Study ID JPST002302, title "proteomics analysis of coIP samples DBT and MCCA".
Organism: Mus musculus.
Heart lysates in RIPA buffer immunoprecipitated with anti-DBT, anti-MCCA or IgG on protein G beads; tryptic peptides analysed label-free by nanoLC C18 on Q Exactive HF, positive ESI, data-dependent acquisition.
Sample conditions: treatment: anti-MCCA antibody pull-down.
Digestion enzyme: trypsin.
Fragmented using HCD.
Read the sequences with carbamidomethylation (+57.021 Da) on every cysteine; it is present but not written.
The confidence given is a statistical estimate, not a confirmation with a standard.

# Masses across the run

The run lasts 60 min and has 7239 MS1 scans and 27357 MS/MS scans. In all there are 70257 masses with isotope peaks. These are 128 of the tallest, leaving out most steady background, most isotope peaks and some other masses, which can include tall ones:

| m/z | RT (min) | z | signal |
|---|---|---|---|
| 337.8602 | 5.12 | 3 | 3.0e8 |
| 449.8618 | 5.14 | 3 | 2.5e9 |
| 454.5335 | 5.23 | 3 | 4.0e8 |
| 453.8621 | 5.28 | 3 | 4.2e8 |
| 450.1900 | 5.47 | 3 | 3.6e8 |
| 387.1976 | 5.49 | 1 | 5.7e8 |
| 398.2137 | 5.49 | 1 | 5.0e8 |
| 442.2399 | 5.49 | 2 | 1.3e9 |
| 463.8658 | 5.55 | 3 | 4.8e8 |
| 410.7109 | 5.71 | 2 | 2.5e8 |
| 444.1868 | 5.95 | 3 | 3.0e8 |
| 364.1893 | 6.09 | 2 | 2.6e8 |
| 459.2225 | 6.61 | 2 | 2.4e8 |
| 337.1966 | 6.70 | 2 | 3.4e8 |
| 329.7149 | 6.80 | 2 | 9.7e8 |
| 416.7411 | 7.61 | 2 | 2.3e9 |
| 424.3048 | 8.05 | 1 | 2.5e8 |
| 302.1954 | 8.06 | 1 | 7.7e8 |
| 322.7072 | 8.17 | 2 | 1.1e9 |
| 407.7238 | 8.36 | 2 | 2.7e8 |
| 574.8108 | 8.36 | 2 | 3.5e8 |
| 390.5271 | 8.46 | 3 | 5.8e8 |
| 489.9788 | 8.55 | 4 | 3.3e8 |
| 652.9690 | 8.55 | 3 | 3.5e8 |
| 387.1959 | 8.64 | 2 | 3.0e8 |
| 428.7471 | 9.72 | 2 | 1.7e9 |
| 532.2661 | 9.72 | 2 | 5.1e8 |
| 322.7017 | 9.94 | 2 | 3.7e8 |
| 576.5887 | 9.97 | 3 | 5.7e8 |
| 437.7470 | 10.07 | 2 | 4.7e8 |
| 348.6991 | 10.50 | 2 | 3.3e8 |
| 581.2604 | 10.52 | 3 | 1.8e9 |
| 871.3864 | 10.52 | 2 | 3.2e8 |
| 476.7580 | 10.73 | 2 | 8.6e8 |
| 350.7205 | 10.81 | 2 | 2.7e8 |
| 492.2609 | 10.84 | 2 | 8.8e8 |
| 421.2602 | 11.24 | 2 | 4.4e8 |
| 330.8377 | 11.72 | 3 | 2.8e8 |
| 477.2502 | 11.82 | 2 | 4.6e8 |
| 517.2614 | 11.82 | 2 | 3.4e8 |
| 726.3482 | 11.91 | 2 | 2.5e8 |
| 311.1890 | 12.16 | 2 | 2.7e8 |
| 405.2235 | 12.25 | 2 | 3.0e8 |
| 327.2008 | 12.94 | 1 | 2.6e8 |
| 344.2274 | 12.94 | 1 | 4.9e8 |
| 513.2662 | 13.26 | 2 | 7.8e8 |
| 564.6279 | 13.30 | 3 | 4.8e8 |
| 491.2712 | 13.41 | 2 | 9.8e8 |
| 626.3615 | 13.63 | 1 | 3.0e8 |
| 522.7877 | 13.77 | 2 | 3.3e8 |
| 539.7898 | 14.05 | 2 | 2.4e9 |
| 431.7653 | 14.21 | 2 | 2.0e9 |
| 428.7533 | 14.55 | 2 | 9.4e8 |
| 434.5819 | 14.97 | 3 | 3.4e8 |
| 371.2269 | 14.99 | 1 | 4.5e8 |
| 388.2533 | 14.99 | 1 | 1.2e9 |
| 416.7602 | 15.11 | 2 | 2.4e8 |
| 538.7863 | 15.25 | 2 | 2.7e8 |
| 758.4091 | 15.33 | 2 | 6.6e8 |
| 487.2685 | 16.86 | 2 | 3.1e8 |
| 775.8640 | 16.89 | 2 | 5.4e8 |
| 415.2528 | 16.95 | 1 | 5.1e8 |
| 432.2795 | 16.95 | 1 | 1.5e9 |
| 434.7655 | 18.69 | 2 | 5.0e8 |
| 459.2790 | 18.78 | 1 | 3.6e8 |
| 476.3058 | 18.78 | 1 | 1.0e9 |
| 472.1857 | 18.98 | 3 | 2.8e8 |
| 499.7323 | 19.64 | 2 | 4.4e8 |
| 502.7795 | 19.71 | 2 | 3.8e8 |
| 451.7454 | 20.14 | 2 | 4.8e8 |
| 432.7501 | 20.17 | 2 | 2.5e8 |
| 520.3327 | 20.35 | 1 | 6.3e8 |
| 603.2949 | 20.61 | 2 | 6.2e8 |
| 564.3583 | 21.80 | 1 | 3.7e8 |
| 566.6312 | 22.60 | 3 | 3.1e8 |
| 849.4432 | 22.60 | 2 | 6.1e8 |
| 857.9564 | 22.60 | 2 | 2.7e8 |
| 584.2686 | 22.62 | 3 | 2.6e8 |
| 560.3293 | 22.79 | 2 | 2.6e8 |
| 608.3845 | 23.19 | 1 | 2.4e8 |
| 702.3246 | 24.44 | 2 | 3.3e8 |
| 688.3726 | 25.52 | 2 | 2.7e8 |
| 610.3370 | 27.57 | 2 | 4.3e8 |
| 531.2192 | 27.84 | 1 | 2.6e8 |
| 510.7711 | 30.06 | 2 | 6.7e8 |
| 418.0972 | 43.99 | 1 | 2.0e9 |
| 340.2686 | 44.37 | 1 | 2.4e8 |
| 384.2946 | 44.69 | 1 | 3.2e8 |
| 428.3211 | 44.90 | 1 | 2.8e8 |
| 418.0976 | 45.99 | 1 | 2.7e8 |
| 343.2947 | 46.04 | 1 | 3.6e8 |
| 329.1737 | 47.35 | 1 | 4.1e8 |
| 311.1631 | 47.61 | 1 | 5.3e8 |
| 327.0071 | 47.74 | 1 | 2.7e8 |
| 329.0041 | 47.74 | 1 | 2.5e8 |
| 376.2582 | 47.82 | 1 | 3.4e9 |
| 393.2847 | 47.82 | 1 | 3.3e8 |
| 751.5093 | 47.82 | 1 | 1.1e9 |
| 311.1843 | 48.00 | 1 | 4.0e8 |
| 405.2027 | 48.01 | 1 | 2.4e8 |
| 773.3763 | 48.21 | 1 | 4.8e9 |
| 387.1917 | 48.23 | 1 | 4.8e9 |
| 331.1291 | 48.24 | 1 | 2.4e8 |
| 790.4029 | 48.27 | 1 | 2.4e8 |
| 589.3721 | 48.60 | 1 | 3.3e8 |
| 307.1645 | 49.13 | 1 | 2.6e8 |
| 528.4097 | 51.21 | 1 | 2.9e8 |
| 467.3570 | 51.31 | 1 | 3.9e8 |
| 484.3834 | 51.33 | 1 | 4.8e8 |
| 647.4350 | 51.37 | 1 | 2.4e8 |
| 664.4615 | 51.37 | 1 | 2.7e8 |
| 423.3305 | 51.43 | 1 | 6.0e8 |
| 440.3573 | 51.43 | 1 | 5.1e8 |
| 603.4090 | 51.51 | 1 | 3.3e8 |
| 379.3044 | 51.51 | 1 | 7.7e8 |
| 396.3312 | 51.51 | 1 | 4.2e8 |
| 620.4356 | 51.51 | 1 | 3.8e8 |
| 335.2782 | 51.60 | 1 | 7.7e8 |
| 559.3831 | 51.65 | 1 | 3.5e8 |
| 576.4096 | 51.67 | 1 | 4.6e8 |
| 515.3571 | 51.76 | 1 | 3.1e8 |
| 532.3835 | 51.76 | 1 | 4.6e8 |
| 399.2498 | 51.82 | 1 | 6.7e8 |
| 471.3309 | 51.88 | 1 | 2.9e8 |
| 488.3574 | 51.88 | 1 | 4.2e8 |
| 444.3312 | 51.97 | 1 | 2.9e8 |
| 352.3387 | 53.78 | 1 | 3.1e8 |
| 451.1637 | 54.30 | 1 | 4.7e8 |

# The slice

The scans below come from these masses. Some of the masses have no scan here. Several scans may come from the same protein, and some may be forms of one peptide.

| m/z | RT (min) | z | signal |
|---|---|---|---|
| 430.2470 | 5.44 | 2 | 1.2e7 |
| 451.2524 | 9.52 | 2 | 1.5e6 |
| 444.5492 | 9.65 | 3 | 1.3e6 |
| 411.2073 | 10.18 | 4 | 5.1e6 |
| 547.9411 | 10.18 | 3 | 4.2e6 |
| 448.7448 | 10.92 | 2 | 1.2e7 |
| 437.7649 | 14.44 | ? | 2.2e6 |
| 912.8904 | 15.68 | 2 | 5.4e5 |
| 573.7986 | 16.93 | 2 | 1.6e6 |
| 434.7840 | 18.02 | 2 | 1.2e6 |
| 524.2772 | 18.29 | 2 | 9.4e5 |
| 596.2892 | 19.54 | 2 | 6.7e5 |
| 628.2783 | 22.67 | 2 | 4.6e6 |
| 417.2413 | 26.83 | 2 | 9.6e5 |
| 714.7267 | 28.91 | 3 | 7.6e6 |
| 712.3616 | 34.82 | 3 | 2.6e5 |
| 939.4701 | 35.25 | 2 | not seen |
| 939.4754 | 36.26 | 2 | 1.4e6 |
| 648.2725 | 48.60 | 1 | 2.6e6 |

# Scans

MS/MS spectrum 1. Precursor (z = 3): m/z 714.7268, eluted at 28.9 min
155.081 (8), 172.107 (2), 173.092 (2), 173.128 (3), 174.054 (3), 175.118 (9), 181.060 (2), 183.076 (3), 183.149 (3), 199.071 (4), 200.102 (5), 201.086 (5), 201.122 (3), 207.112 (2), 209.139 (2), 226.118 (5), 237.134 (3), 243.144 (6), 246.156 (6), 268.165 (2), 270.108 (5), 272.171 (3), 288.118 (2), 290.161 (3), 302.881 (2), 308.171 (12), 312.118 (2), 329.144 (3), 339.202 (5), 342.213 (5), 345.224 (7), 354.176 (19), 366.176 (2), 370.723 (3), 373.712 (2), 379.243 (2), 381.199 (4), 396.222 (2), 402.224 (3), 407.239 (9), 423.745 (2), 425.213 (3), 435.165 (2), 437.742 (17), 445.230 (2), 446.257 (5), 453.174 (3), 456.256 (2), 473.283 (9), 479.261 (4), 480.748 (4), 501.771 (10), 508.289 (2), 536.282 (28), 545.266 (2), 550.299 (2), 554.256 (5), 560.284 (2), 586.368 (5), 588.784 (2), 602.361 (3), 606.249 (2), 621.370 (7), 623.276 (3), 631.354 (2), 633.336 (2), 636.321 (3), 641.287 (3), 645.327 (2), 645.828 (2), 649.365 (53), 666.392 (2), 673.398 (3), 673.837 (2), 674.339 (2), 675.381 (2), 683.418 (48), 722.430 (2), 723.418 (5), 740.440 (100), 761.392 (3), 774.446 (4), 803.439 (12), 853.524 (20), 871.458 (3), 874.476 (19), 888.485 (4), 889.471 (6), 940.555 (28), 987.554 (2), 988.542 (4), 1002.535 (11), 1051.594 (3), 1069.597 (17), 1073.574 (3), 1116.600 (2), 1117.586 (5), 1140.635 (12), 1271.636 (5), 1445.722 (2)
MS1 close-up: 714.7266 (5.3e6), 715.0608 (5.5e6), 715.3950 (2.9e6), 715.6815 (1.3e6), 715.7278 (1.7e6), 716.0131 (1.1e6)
Assigned peaks: 155.081 = int. PG, 172.107 = int. AQ-CO, 173.092 = int. AE-CO, 173.128 = int. SL-CO, 175.118 = y1, 183.076 = int. AE-H2O, 200.102 = int. AQ, 201.086 = int. AE, 201.122 = int. SL, 209.139 = int. HV-CO, 226.118 = int. PGA, 237.134 = int. HV, 246.156 = y2, 268.165 = int. IPG, 270.108 = int. AES-H2O, 288.118 = int. AES, 290.161 = b3-H2O, 308.171 = b3, 329.144 = int. QAE, 339.202 = int. PLQ, 342.213 = y6 2+, 345.224 = y3, 354.176 = int. PGAQ, 366.176 = int. HVE, 370.723 = y7 2+, 373.712 = b7 2+, 379.243 = a4, 396.222 = int. GPLQ, 402.224 = b8 2+, 407.239 = b4, 425.213 = int. PGAQA, 437.742 = b9 2+, 456.256 = y4-NH3, 473.283 = y4, 479.261 = int. IHVE, 501.771 = b10 2+, 508.289 = a5, 536.282 = b5, 554.256 = int. PGAQAE, 586.368 = y5, 621.370 = a6, 631.354 = b6-H2O, 636.321 = b13-H2O 2+, 645.327 = b13 2+, 645.828 = b13 2+ 13C, 649.365 = b6, 666.392 = y6-NH3, 683.418 = y6, 723.418 = y7-NH3, 740.440 = y7, 803.439 = b8, 853.524 = y8, 874.476 = b9, 940.555 = y9, 1002.535 = b10, 1051.594 = y10-H2O, 1069.597 = y10, 1073.574 = b11, 1140.635 = y11, 1271.636 = b13-H2O
Proposed peptide: GIHVEIPGAQAESLGPLQVAR
Conf.: high
Source protein: Electron transfer flavoprotein subunit beta (Etfb, Q9DCW4)

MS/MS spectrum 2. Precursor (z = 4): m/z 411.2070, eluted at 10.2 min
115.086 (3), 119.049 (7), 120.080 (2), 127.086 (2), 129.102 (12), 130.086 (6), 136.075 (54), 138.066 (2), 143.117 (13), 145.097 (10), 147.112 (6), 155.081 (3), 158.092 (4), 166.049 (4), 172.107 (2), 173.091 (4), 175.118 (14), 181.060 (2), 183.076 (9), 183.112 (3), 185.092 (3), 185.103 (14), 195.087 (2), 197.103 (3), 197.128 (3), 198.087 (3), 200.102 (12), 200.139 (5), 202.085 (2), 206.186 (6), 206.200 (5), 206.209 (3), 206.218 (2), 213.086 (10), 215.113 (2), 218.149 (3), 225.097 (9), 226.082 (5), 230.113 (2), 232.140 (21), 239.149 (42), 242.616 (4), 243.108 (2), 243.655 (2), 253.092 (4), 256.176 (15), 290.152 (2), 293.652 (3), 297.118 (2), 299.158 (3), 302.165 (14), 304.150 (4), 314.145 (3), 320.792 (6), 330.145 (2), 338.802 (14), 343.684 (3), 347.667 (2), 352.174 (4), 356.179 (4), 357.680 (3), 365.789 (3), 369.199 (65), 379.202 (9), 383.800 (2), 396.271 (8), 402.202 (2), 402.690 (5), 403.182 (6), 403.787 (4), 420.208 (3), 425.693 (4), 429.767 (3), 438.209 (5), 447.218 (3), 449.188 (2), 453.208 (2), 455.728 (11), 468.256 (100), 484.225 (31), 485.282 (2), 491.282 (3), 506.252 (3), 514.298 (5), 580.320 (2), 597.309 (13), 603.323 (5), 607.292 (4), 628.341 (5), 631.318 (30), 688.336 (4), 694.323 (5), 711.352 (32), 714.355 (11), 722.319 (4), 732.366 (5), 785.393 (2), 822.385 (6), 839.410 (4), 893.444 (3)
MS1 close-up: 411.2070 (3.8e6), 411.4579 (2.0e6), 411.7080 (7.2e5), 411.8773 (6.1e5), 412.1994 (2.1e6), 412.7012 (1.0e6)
Assigned peaks: 120.080 = b2-NH3 2+, 136.075 = Y immonium, 145.097 = int. TA-CO, 155.081 = int. TA-H2O, 158.092 = y1-NH3, 172.107 = int. AQ-CO, 173.091 = int. TA, 175.118 = y1, 185.092 = int. PD-CO, 185.103 = y3 2+, 195.087 = int. HG, 200.102 = int. AQ, 213.086 = int. PD, 215.113 = y2-NH3, 225.097 = int. DH-CO, 232.140 = y2, 239.149 = b2-NH3, 242.616 = y4 2+, 243.108 = int. QN, 253.092 = int. DH, 256.176 = b2, 290.152 = y5-H2O 2+, 299.158 = y5 2+, 304.150 = y8 3+, 314.145 = int. AQN, 347.667 = y6-NH3 2+, 352.174 = y3-NH3, 356.179 = y6 2+, 357.680 = b6-H2O 2+, 369.199 = y3, 402.202 = b7 2+, 420.208 = y7 2+, 447.218 = y8-NH3 2+, 455.728 = y8 2+, 468.256 = b4, 484.225 = y4, 506.252 = y9 2+, 597.309 = y5, 603.323 = a5, 631.318 = b5, 694.323 = y6-NH3, 711.352 = y6, 714.355 = b6-H2O, 732.366 = b6, 785.393 = b7-H2O, 822.385 = y7-NH3, 839.410 = y7
Proposed peptide: VRPDYTAQNLDHGR
Conf.: high
Source protein: Small ribosomal subunit protein mS34 (Mrps34, Q9JIK9)

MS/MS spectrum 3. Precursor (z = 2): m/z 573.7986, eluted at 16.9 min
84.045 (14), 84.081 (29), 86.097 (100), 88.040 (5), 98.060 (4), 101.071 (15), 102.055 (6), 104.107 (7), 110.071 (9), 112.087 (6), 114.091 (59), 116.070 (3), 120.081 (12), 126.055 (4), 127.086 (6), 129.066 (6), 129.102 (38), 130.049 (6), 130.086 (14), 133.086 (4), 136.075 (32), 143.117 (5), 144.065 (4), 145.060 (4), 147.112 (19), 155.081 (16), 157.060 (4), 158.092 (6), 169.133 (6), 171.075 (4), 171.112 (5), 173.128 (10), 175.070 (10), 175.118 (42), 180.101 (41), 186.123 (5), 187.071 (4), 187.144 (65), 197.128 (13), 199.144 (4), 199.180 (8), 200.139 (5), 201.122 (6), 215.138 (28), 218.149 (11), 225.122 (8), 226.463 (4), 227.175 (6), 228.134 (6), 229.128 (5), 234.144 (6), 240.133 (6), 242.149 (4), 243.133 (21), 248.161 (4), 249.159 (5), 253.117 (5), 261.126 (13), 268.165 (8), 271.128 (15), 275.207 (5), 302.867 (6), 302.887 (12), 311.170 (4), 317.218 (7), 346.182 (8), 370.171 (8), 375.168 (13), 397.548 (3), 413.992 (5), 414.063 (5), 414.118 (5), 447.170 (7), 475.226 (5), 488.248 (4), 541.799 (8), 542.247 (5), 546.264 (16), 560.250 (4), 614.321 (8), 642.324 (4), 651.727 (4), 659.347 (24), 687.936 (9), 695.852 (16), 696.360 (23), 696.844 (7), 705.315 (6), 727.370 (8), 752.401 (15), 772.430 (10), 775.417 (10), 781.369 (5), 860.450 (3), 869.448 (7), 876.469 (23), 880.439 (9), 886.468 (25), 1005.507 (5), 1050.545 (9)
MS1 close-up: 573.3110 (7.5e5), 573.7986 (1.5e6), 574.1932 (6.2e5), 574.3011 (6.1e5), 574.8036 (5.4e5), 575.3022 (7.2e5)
Assigned peaks: 84.045 = E-H2O immonium, 86.097 = L/I immonium, 102.055 = E immonium, 112.087 = R-NH3 immonium, 158.092 = y1-NH3, 175.118 = y1, 197.128 = b2-CH4SO, 261.126 = b2, 311.170 = b3-CH4SO, 346.182 = y3, 375.168 = b3, 475.226 = y4, 488.248 = b4, 541.799 = prec-CH4SO 2+, 546.264 = y5, 642.324 = y6-NH3, 659.347 = y6, 772.430 = y7, 869.448 = y8-NH3, 886.468 = y8
Proposed peptide: LM[+15.9949]NLLAENGR
Conf.: high
Source protein: ATP synthase peripheral stalk subunit OSCP, mitochondrial (Atp5po, Q9DB20)

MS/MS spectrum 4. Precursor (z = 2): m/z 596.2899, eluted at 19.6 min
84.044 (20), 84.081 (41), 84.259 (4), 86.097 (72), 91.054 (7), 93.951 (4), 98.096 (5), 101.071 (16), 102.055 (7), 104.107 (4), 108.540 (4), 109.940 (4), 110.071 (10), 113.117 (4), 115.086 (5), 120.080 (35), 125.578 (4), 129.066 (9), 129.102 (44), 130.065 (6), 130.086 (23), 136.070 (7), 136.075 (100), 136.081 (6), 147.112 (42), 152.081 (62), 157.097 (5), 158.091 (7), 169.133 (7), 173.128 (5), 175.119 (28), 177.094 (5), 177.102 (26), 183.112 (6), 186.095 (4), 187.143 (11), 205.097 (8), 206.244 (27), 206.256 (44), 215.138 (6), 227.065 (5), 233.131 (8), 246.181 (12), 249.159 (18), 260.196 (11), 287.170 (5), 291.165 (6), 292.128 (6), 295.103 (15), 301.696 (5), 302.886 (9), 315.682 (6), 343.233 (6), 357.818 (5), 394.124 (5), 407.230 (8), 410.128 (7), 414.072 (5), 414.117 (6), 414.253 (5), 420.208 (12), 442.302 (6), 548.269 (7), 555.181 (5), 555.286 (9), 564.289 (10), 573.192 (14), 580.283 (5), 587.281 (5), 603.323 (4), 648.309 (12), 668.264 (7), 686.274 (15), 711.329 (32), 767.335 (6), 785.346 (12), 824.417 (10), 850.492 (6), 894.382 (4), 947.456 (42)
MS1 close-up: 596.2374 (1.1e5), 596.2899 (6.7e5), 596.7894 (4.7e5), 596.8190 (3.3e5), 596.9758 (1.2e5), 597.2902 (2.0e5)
Assigned peaks: 84.081 = K-NH3 immonium, 86.097 = L/I immonium, 110.071 = H immonium, 129.102 = y1-H2O, 130.086 = y1-NH3, 136.075 = Y immonium, 147.112 = y1, 152.081 = a1, 260.196 = y2, 295.103 = b2, 343.233 = y3-CH4SO, 394.124 = int. DDY, 407.230 = y3, 410.128 = b3, 442.302 = y4-CH4SO, 555.181 = b4-H2O, 564.289 = prec-CH4SO 2+, 573.192 = b4, 587.281 = prec-H2O 2+, 668.264 = b5-H2O, 686.274 = b5, 767.335 = b6-H2O, 785.346 = b6
Proposed peptide: [+42.0106]-HDDYLVM[+15.9949]LK
Conf.: fairly high
Source protein: RNA transcription, translation and transport factor protein (RTRAF, Q9CQE8)

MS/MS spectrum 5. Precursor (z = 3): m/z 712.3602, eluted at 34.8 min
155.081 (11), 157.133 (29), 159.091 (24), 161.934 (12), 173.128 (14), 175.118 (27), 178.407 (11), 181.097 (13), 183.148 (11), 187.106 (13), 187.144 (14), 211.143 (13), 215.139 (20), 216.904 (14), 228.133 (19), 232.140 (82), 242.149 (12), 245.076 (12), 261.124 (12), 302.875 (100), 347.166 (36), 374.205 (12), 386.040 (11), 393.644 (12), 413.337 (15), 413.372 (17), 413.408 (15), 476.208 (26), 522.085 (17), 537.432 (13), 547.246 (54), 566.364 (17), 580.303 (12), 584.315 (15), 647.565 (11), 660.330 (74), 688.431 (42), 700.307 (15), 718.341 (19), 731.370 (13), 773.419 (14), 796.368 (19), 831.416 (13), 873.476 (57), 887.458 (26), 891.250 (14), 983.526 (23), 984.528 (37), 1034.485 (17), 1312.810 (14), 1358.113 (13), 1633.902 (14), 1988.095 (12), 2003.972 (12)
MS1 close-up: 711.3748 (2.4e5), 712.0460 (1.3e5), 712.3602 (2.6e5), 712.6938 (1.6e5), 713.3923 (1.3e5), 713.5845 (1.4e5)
Assigned peaks: 175.118 = y1, 232.140 = y2, 347.166 = y3, 476.208 = y4, 547.246 = y5, 660.330 = y6, 773.419 = y7, 887.458 = y8, 1034.485 = y9
Proposed peptide: EKFSPLTANLM[+15.9949]NLLAEN[+0.9840]GR
Conf.: high
Source protein: ATP synthase peripheral stalk subunit OSCP, mitochondrial (Atp5po, Q9DB20)

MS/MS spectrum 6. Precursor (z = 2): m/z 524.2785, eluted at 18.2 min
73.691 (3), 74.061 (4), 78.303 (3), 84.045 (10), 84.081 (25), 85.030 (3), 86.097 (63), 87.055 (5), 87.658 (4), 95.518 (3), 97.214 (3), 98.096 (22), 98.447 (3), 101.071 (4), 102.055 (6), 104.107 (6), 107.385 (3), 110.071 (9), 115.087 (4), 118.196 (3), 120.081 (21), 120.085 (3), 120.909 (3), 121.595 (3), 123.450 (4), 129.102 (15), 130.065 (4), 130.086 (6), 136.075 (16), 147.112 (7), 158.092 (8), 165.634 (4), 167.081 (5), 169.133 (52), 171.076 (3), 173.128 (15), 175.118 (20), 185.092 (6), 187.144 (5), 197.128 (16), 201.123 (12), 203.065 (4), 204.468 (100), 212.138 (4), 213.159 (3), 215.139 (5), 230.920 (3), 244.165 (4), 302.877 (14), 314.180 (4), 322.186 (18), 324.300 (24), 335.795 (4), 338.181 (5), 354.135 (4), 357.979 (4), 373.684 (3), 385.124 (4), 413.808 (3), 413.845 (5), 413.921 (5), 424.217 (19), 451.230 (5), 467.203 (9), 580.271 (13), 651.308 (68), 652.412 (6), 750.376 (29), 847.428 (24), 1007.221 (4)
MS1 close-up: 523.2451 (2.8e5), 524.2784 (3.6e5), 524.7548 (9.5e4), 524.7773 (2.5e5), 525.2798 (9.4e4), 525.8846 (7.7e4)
Assigned peaks: 84.045 = E-H2O immonium, 86.097 = L/I immonium, 102.055 = E immonium, 120.081 = F immonium, 158.092 = y1-NH3, 173.128 = a2, 175.118 = y1, 201.123 = b2, 322.186 = y2, 424.217 = y7 2+, 451.230 = y3, 580.271 = y4, 651.308 = y5, 750.376 = y6, 847.428 = y7
Proposed peptide: LSPVAEEFR
Conf.: high
Source protein: Apolipoprotein A-I (Apoa1, Q00623)

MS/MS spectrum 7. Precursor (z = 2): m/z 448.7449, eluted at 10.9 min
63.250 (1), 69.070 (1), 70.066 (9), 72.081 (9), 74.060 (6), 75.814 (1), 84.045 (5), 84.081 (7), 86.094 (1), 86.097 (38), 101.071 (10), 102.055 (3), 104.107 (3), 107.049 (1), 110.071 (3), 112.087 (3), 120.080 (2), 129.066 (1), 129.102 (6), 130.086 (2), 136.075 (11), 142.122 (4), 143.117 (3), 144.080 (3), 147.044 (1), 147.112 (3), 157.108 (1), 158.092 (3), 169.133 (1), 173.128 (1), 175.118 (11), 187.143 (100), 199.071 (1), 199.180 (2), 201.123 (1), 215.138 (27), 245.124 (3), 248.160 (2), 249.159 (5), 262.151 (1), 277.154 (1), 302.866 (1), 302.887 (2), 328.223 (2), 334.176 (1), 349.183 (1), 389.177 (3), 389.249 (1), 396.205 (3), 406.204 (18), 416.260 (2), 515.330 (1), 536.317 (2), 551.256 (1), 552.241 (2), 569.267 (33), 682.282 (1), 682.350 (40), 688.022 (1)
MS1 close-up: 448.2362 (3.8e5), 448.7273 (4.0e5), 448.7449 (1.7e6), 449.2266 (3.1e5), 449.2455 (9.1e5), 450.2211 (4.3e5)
Assigned peaks: 74.060 = a1, 84.045 = E-H2O immonium, 84.081 = K-NH3 immonium, 86.097 = L/I immonium, 102.055 = E immonium, 112.087 = R-NH3 immonium, 129.102 = y1-H2O, 130.086 = y1-NH3, 147.112 = y1, 187.143 = a2, 215.138 = b2, 328.223 = b3, 551.256 = y4-H2O, 552.241 = y4-NH3, 569.267 = y4, 682.350 = y5
Proposed peptide: TLLRDEK and a sodium ion in place of a proton (+21.982 Da), position not fixed by the fragments
Conf.: medium
Source protein: Talin-1 (Tln1, P26039), if the peptide is right

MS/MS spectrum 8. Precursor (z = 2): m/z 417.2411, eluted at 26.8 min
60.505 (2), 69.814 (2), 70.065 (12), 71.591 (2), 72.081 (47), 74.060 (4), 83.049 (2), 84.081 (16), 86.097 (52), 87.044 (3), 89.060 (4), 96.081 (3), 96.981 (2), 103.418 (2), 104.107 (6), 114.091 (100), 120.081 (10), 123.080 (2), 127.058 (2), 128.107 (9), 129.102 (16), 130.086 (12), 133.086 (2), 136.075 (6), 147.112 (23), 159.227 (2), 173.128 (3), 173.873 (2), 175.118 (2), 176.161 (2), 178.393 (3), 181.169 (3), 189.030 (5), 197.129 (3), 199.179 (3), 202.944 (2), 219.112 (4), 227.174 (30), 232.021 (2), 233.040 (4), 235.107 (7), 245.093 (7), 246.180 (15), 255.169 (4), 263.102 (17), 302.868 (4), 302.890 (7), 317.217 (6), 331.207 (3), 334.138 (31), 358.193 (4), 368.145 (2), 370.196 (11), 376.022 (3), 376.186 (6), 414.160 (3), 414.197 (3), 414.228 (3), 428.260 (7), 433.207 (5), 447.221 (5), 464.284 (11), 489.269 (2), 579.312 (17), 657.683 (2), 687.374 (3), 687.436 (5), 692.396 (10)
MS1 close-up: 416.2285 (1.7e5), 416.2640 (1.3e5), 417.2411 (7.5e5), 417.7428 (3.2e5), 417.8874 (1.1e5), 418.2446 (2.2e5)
Assigned peaks: 72.081 = V immonium, 84.081 = K-NH3 immonium, 86.097 = L/I immonium, 114.091 = a1, 120.081 = F immonium, 129.102 = y1-H2O, 130.086 = y1-NH3, 147.112 = y1, 219.112 = int. FA, 227.174 = a2, 235.107 = int. DF-CO, 246.180 = y2, 255.169 = b2, 263.102 = int. DF, 317.217 = y3, 334.138 = int. DFA, 370.196 = b3, 376.186 = int. IDF, 433.207 = int. DFAV, 447.221 = int. IDFA, 464.284 = y4, 579.312 = y5, 687.374 = b6, 692.396 = y6
Proposed peptide: [+42.0106]-VIDFAVK
Conf.: fairly high
Source protein: Electron transfer flavoprotein subunit beta (Etfb, Q9DCW4)

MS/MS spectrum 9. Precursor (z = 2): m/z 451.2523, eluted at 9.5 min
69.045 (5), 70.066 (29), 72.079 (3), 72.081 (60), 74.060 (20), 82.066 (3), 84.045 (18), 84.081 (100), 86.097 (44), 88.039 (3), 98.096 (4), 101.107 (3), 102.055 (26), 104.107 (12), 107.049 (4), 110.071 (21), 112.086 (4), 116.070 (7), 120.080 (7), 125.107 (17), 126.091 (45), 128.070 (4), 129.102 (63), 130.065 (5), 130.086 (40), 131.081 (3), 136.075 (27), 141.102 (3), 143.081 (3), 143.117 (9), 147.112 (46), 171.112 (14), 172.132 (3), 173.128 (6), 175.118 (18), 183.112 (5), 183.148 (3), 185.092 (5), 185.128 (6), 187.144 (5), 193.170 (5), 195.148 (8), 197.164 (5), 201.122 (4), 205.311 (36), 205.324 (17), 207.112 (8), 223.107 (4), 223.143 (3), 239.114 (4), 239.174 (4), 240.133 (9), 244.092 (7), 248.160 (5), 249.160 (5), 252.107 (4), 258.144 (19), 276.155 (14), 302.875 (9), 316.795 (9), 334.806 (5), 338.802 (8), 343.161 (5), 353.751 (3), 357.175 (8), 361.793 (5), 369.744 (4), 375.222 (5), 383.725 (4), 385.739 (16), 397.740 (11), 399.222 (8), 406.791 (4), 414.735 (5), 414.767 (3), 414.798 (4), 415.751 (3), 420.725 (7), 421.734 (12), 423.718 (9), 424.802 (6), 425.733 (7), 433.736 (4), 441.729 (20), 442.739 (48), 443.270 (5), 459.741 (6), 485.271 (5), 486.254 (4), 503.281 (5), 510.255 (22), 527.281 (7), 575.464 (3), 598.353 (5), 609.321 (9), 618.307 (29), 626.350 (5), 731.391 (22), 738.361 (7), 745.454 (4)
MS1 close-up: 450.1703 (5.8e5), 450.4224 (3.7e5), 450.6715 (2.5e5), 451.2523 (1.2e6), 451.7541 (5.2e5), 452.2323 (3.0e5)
Assigned peaks: 72.081 = V immonium, 84.045 = E-H2O immonium, 84.081 = K-NH3 immonium, 86.097 = L/I immonium, 88.039 = D immonium, 101.107 = K immonium, 102.055 = E immonium, 129.102 = y1-H2O, 130.086 = y1-NH3, 143.117 = a1, 147.112 = y1, 171.112 = b1, 258.144 = y2-H2O, 276.155 = y2, 343.161 = int. DQV, 357.175 = int. LDQ, 375.222 = y3, 399.222 = b3, 442.739 = prec-NH3 2+, 485.271 = y4-H2O, 486.254 = y4-NH3, 503.281 = y4, 510.255 = b4-NH3, 527.281 = b4, 598.353 = a5, 609.321 = b5-NH3, 618.307 = y5, 626.350 = b5, 731.391 = y6, 738.361 = b6-NH3
Proposed peptide: [+42.0106]-KLDQVEK
Conf.: fairly high
Source protein: ATP synthase peripheral stalk subunit OSCP, mitochondrial (Atp5po, Q9DB20)

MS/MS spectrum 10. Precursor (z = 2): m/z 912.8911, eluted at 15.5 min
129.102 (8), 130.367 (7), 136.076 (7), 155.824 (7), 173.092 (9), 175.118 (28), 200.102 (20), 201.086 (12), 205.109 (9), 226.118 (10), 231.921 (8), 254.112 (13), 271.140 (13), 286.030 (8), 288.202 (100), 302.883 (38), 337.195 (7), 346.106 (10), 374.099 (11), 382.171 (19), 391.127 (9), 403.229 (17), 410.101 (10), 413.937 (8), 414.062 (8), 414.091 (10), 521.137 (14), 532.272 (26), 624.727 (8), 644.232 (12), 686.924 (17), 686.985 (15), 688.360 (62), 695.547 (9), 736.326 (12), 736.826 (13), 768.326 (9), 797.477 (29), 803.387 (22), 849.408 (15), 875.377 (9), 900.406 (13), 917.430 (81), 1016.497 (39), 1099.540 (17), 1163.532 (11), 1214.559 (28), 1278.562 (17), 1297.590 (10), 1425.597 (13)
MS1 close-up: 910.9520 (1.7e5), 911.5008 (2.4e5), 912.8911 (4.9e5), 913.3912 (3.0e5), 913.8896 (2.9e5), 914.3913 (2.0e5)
Assigned peaks: 173.092 = a2, 175.118 = y1, 200.102 = int. AQ, 201.086 = b2, 254.112 = b3-H2O, 271.140 = int. AAQ, 288.202 = y2, 382.171 = b4-H2O, 391.127 = int. QM[+15.9949]D, 403.229 = y3, 410.101 = int. M[+15.9949]DM[+15.9949], 532.272 = y4, 644.232 = b6-H2O, 688.360 = y6, 768.326 = y13-H2O 2+, 803.387 = y7, 900.406 = y8-NH3, 917.430 = y8, 1016.497 = y9, 1099.540 = y10-CH4SO, 1163.532 = y10, 1214.559 = y11-CH4SO, 1278.562 = y11, 1425.597 = y12
Proposed peptide: EAAQM[+15.9949]DM[+15.9949]VNDGVEDLR
Conf.: high
Source protein: Glutathione S-transferase P 1 (Gstp1, P19157)

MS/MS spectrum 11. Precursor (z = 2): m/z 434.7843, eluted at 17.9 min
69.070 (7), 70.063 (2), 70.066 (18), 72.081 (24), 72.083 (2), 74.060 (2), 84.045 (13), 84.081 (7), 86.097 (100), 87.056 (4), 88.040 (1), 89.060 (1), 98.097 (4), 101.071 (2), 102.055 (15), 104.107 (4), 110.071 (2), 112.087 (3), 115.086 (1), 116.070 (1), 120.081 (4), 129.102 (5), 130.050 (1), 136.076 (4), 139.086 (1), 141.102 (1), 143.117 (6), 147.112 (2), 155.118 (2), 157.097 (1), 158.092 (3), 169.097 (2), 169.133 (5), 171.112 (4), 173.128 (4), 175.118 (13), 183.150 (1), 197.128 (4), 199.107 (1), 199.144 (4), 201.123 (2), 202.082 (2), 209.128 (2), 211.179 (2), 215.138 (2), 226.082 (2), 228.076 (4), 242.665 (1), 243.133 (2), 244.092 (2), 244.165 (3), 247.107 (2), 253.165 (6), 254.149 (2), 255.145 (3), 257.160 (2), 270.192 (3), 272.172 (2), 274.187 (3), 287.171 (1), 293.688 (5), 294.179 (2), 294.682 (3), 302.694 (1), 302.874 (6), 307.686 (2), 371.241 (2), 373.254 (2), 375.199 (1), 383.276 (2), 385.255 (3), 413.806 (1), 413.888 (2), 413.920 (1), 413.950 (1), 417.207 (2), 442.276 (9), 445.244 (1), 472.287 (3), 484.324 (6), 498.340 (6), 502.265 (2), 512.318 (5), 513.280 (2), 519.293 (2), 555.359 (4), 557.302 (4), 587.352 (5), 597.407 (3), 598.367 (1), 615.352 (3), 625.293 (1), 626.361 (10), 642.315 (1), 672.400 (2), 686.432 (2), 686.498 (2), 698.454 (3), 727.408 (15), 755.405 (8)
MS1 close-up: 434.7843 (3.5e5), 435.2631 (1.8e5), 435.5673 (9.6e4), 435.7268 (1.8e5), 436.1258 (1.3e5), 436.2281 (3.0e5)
Assigned peaks: 70.066 = P immonium, 72.081 = V immonium, 74.060 = a1, 86.097 = L/I immonium, 112.087 = R-NH3 immonium, 158.092 = y1-NH3, 175.118 = y1, 197.128 = b2-H2O, 215.138 = b2, 255.145 = y2-NH3, 272.172 = y2, 442.276 = y4, 555.359 = y5
Proposed peptide: TIVILGPR
Conf.: very low
Other possibilities: TLVILGPR [very low]
Leucine and isoleucine cannot be told apart here.
Source protein: NHL repeat-containing protein 2 (Nhlrc2, Q8BZW8), if the peptide is right

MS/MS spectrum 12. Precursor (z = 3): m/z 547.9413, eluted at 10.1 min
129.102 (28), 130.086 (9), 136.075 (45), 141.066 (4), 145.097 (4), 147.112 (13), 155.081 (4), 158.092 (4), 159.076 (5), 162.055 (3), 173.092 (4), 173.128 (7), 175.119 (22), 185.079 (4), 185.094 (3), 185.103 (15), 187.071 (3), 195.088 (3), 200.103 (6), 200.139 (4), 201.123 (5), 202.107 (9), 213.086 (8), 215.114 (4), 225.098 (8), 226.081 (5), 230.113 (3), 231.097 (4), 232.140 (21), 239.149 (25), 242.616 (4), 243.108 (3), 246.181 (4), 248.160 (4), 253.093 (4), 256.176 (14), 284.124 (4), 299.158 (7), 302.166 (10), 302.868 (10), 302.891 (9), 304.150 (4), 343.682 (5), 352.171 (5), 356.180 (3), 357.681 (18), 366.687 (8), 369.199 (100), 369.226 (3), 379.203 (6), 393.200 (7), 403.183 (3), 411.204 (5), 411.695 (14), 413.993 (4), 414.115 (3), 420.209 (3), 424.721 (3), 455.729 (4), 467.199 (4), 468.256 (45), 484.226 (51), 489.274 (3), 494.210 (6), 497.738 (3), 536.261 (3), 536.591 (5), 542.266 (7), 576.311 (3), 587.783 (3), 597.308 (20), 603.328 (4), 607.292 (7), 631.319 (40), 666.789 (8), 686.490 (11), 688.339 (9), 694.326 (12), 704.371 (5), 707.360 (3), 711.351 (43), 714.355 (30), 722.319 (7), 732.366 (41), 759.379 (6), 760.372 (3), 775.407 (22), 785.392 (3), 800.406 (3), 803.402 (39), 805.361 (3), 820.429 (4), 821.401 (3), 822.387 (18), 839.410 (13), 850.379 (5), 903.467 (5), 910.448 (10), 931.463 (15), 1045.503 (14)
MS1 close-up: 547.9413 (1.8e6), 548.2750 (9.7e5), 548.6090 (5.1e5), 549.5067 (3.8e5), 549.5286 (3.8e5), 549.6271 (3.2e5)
Same neutral mass as scan 2, in a different charge state and at about the same time. Recurring here: scan 2's y4 2+, y5, y5 2+, y6, y6 2+, y7, y7 2+ and y8 2+.
Assigned peaks: 136.075 = Y immonium, 145.097 = int. TA-CO, 155.081 = int. TA-H2O, 158.092 = y1-NH3, 173.092 = int. TA, 175.119 = y1, 185.103 = y3 2+, 195.088 = int. HG, 200.103 = int. AQ, 213.086 = int. PD, 215.114 = y2-NH3, 225.098 = int. DH-CO, 232.140 = y2, 239.149 = b2-NH3, 242.616 = y4 2+, 243.108 = int. QN, 253.093 = int. DH, 256.176 = b2, 299.158 = y5 2+, 352.171 = y3-NH3, 356.180 = y6 2+, 357.681 = b6-H2O 2+, 366.687 = b6 2+, 369.199 = y3, 393.200 = b7-H2O 2+, 411.204 = y7-H2O 2+, 411.695 = y7-NH3 2+, 420.209 = y7 2+, 455.729 = y8 2+, 467.199 = y4-NH3, 468.256 = b4, 484.226 = y4, 497.738 = y9-NH3 2+, 542.266 = prec-NH3 3+, 587.783 = y10 2+, 597.308 = y5, 603.328 = a5, 631.319 = b5, 694.326 = y6-NH3, 704.371 = a6, 711.351 = y6, 714.355 = b6-H2O, 732.366 = b6, 775.407 = a7, 785.392 = b7-H2O, 803.402 = b7, 821.401 = y7-H2O, 822.387 = y7-NH3, 839.410 = y7, 903.467 = a8, 910.448 = y8, 931.463 = b8, 1045.503 = b9
Proposed peptide: VRPDYTAQNLDHGR
Conf.: high
Source protein: Small ribosomal subunit protein mS34 (Mrps34, Q9JIK9)

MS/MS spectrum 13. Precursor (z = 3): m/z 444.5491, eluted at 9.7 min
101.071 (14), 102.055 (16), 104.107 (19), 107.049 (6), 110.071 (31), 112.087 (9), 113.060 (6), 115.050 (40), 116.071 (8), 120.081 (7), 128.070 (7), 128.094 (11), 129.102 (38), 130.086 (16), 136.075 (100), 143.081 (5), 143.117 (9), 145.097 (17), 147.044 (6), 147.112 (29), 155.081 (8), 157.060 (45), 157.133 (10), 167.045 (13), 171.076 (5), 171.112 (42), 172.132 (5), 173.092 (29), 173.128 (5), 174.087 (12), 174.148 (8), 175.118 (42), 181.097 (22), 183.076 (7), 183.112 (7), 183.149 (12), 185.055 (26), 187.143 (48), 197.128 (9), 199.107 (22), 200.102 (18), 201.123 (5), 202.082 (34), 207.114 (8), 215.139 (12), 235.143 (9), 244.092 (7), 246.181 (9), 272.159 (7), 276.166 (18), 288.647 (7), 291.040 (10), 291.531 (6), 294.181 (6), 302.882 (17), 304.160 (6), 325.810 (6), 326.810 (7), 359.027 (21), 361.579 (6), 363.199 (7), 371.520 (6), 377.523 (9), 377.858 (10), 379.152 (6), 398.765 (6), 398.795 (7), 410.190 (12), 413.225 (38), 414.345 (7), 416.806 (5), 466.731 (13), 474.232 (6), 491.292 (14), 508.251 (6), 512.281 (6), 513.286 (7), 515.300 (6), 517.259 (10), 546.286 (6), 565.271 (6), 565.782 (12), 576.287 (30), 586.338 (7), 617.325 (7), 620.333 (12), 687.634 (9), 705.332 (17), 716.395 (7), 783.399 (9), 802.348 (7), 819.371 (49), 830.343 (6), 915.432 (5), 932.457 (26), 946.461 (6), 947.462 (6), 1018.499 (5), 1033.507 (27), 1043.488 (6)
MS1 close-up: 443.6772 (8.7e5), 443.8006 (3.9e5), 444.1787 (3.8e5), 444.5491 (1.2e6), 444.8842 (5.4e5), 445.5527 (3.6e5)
Assigned peaks: 102.055 = E immonium, 110.071 = H immonium, 112.087 = R-NH3 immonium, 136.075 = Y immonium, 174.087 = a2, 175.118 = y1, 185.055 = b2-NH3, 202.082 = b2, 207.114 = y3 2+, 276.166 = y2, 288.647 = y4 2+, 377.523 = y9 3+, 377.858 = y9 3+ 13C, 410.190 = y6 2+, 413.225 = y3, 466.731 = y7 2+, 508.251 = y8-H2O 2+, 517.259 = y8 2+, 565.782 = y9 2+, 576.287 = y4, 705.332 = y5, 802.348 = y6-NH3, 819.371 = y6, 915.432 = y7-NH3, 932.457 = y7, 1033.507 = y8
Proposed peptide: SNPTLNEYHTR
Conf.: high
Source protein: Apolipoprotein A-I (Apoa1, Q00623)

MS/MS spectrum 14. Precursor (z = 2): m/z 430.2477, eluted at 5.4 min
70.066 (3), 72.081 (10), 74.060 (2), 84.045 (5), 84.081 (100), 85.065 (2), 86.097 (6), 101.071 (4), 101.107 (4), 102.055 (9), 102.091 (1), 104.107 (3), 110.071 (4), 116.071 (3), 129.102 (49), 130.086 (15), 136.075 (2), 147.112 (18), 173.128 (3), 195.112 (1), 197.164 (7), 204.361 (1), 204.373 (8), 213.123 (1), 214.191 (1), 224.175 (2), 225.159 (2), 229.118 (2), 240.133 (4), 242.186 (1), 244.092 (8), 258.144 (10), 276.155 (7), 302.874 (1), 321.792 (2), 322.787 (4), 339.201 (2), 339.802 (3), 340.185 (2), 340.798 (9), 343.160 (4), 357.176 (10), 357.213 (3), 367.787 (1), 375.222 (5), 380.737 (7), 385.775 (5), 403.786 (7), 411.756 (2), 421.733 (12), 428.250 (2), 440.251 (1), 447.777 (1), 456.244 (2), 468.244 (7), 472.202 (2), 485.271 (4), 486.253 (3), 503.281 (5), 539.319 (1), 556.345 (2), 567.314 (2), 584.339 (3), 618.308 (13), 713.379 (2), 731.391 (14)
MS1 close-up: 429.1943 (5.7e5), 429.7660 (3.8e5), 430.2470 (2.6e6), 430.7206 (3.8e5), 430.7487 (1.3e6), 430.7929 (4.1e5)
Relative to scan 9, the neutral mass is about 42.01 Da lighter. The peaks in common include that scan's y1, y2, y3, y4, y5 and y6. Shifted by that mass: scan 9's b3 to 357.213, b4 to 485.271, b5 to 584.339.
Assigned peaks: 72.081 = V immonium, 84.045 = E-H2O immonium, 84.081 = K-NH3 immonium, 86.097 = L/I immonium, 101.071 = Q immonium, 101.107 = a1, 102.055 = E immonium, 129.102 = y1-H2O, 130.086 = y1-NH3, 147.112 = y1, 214.191 = a2, 224.175 = b2-H2O, 225.159 = b2-NH3, 242.186 = b2, 258.144 = y2-H2O, 276.155 = y2, 339.201 = b3-H2O, 340.185 = b3-NH3, 343.160 = int. DQV, 357.176 = int. LDQ, 357.213 = b3, 375.222 = y3, 421.733 = prec-NH3 2+, 456.244 = int. LDQV, 468.244 = b4-NH3, 472.202 = int. DQVE, 485.271 = b4, 486.253 = y4-NH3, 503.281 = y4, 556.345 = a5, 567.314 = b5-NH3, 584.339 = b5, 618.308 = y5, 713.379 = b6, 731.391 = y6
Proposed peptide: KLDQVEK
Conf.: high
Source protein: ATP synthase peripheral stalk subunit OSCP, mitochondrial (Atp5po, Q9DB20)

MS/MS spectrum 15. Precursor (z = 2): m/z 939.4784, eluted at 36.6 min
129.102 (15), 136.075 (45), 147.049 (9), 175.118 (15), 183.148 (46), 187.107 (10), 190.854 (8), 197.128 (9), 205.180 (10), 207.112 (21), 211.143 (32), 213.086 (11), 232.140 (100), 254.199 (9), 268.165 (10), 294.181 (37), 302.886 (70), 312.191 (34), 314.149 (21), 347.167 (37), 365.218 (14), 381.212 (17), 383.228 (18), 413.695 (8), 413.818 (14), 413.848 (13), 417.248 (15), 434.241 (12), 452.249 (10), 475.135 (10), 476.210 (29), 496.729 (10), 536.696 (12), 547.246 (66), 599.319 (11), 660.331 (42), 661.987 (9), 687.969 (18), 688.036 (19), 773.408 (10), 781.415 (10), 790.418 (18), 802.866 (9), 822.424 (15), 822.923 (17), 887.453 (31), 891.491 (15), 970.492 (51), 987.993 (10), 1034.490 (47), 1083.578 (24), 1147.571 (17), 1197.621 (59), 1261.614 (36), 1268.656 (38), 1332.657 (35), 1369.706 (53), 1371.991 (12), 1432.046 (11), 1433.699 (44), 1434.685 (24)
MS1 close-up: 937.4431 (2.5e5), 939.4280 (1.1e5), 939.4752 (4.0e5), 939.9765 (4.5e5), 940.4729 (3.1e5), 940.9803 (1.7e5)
Compared with scan 5, this peptide measures about 257.12 Da lighter. Shared peaks include that scan's y2, y3, y4, y5, y6, y7, y8 and y9.
Assigned peaks: 175.118 = y1, 207.112 = a2, 232.140 = y2, 294.181 = int. PLT-H2O, 312.191 = int. PLT, 314.149 = b3-H2O, 347.167 = y3, 383.228 = int. PLTA, 476.210 = y4, 547.246 = y5, 599.319 = b6-H2O, 660.331 = y6, 773.408 = y7, 790.418 = y15-CH4SO 2+, 822.424 = y15 2+, 822.923 = y15 2+ 13C, 887.453 = y8, 970.492 = y9-CH4SO, 1034.490 = y9, 1083.578 = y10-CH4SO, 1147.571 = y10, 1197.621 = y11-CH4SO, 1261.614 = y11, 1268.656 = y12-CH4SO, 1332.657 = y12, 1369.706 = y13-CH4SO, 1433.699 = y13
Proposed peptide: FSPLTANLM[+15.9949]NLLAEN[+0.9840]GR
Conf.: high
Source protein: ATP synthase peripheral stalk subunit OSCP, mitochondrial (Atp5po, Q9DB20)

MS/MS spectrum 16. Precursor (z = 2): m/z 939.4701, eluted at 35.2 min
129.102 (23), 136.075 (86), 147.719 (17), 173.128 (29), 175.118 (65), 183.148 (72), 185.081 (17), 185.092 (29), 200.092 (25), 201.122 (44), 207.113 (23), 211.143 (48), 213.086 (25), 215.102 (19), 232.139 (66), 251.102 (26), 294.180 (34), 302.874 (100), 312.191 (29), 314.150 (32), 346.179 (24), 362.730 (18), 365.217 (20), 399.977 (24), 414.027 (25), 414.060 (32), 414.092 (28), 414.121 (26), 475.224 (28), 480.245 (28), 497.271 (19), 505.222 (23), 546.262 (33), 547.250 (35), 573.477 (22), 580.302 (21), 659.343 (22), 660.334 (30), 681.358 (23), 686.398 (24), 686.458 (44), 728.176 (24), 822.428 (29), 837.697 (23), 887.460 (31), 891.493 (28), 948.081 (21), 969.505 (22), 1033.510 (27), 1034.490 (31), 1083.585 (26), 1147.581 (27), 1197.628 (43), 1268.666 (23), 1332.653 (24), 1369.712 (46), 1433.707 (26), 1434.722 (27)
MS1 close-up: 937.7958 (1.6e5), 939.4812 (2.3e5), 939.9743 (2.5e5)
The same precursor as scan 15. A modification may sit on another residue here, which would move the fragments between the two sites. Shared peaks include that scan's y1, y2, y8, y9, y10, y12, y13 and y15 2+.
Assigned peaks: 175.118 = y1, 207.113 = a2, 232.139 = y2, 294.180 = int. PLT-H2O, 312.191 = int. PLT, 314.150 = b3-H2O, 346.179 = y3, 475.224 = y4, 497.271 = int. PLTAN, 546.262 = y5, 659.343 = y6, 822.428 = y15 2+, 887.460 = y8, 1034.490 = y9, 1147.581 = y10, 1332.653 = y12, 1433.707 = y13, 1434.722 = y13 13C
Proposed peptide: FSPLTANLM[+15.9949]N[+0.9840]LLAENGR
Conf.: fairly high
Source protein: ATP synthase peripheral stalk subunit OSCP, mitochondrial (Atp5po, Q9DB20)

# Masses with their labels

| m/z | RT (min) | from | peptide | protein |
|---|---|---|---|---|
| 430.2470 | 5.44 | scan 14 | KLDQVEK | Atp5po |
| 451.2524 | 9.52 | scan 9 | [+42.0106]-KLDQVEK | Atp5po |
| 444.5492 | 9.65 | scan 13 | SNPTLNEYHTR | Apoa1 |
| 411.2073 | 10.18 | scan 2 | VRPDYTAQNLDHGR | Mrps34 |
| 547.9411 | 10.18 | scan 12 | VRPDYTAQNLDHGR | Mrps34 |
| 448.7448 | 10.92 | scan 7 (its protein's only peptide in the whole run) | TLLRDEK with a sodium ion in place of a proton (+21.982 Da); the site is not settled (uncertain) | Tln1, if the peptide is right (rests on one peptide) |
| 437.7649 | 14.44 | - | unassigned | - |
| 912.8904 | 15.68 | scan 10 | EAAQM[+15.9949]DM[+15.9949]VNDGVEDLR | Gstp1 |
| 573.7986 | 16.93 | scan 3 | LM[+15.9949]NLLAENGR | Atp5po |
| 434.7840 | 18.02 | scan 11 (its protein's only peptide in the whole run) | TIVILGPR (only a guess) | Nhlrc2, if the peptide is right (rests on one peptide) |
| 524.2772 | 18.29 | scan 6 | LSPVAEEFR | Apoa1 |
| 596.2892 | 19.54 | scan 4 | [+42.0106]-HDDYLVM[+15.9949]LK | RTRAF |
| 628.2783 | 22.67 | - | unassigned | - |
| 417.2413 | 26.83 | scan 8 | [+42.0106]-VIDFAVK | Etfb |
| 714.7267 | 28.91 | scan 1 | GIHVEIPGAQAESLGPLQVAR | Etfb |
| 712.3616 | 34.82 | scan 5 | EKFSPLTANLM[+15.9949]NLLAEN[+0.9840]GR | Atp5po |
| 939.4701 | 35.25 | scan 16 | FSPLTANLM[+15.9949]N[+0.9840]LLAENGR | Atp5po |
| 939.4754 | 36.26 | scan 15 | FSPLTANLM[+15.9949]NLLAEN[+0.9840]GR | Atp5po |
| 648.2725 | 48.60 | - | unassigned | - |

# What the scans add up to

- Scans 1 and 8: 2 peptides of Electron transfer flavoprotein subunit beta (Etfb, Q9DCW4). These scans cover residues 13-19 and 86-106 of its 255 residues.
- Scans 3, 5, 9, 14, 15 and 16: 4 peptides of ATP synthase peripheral stalk subunit OSCP, mitochondrial (Atp5po, Q9DB20). These scans cover residues 54-60 and 99-117 of its 213 residues.
- Scans 6 and 13: 2 peptides of Apolipoprotein A-I (Apoa1, Q00623). These scans cover residues 164-172 and 206-216 of its 264 residues.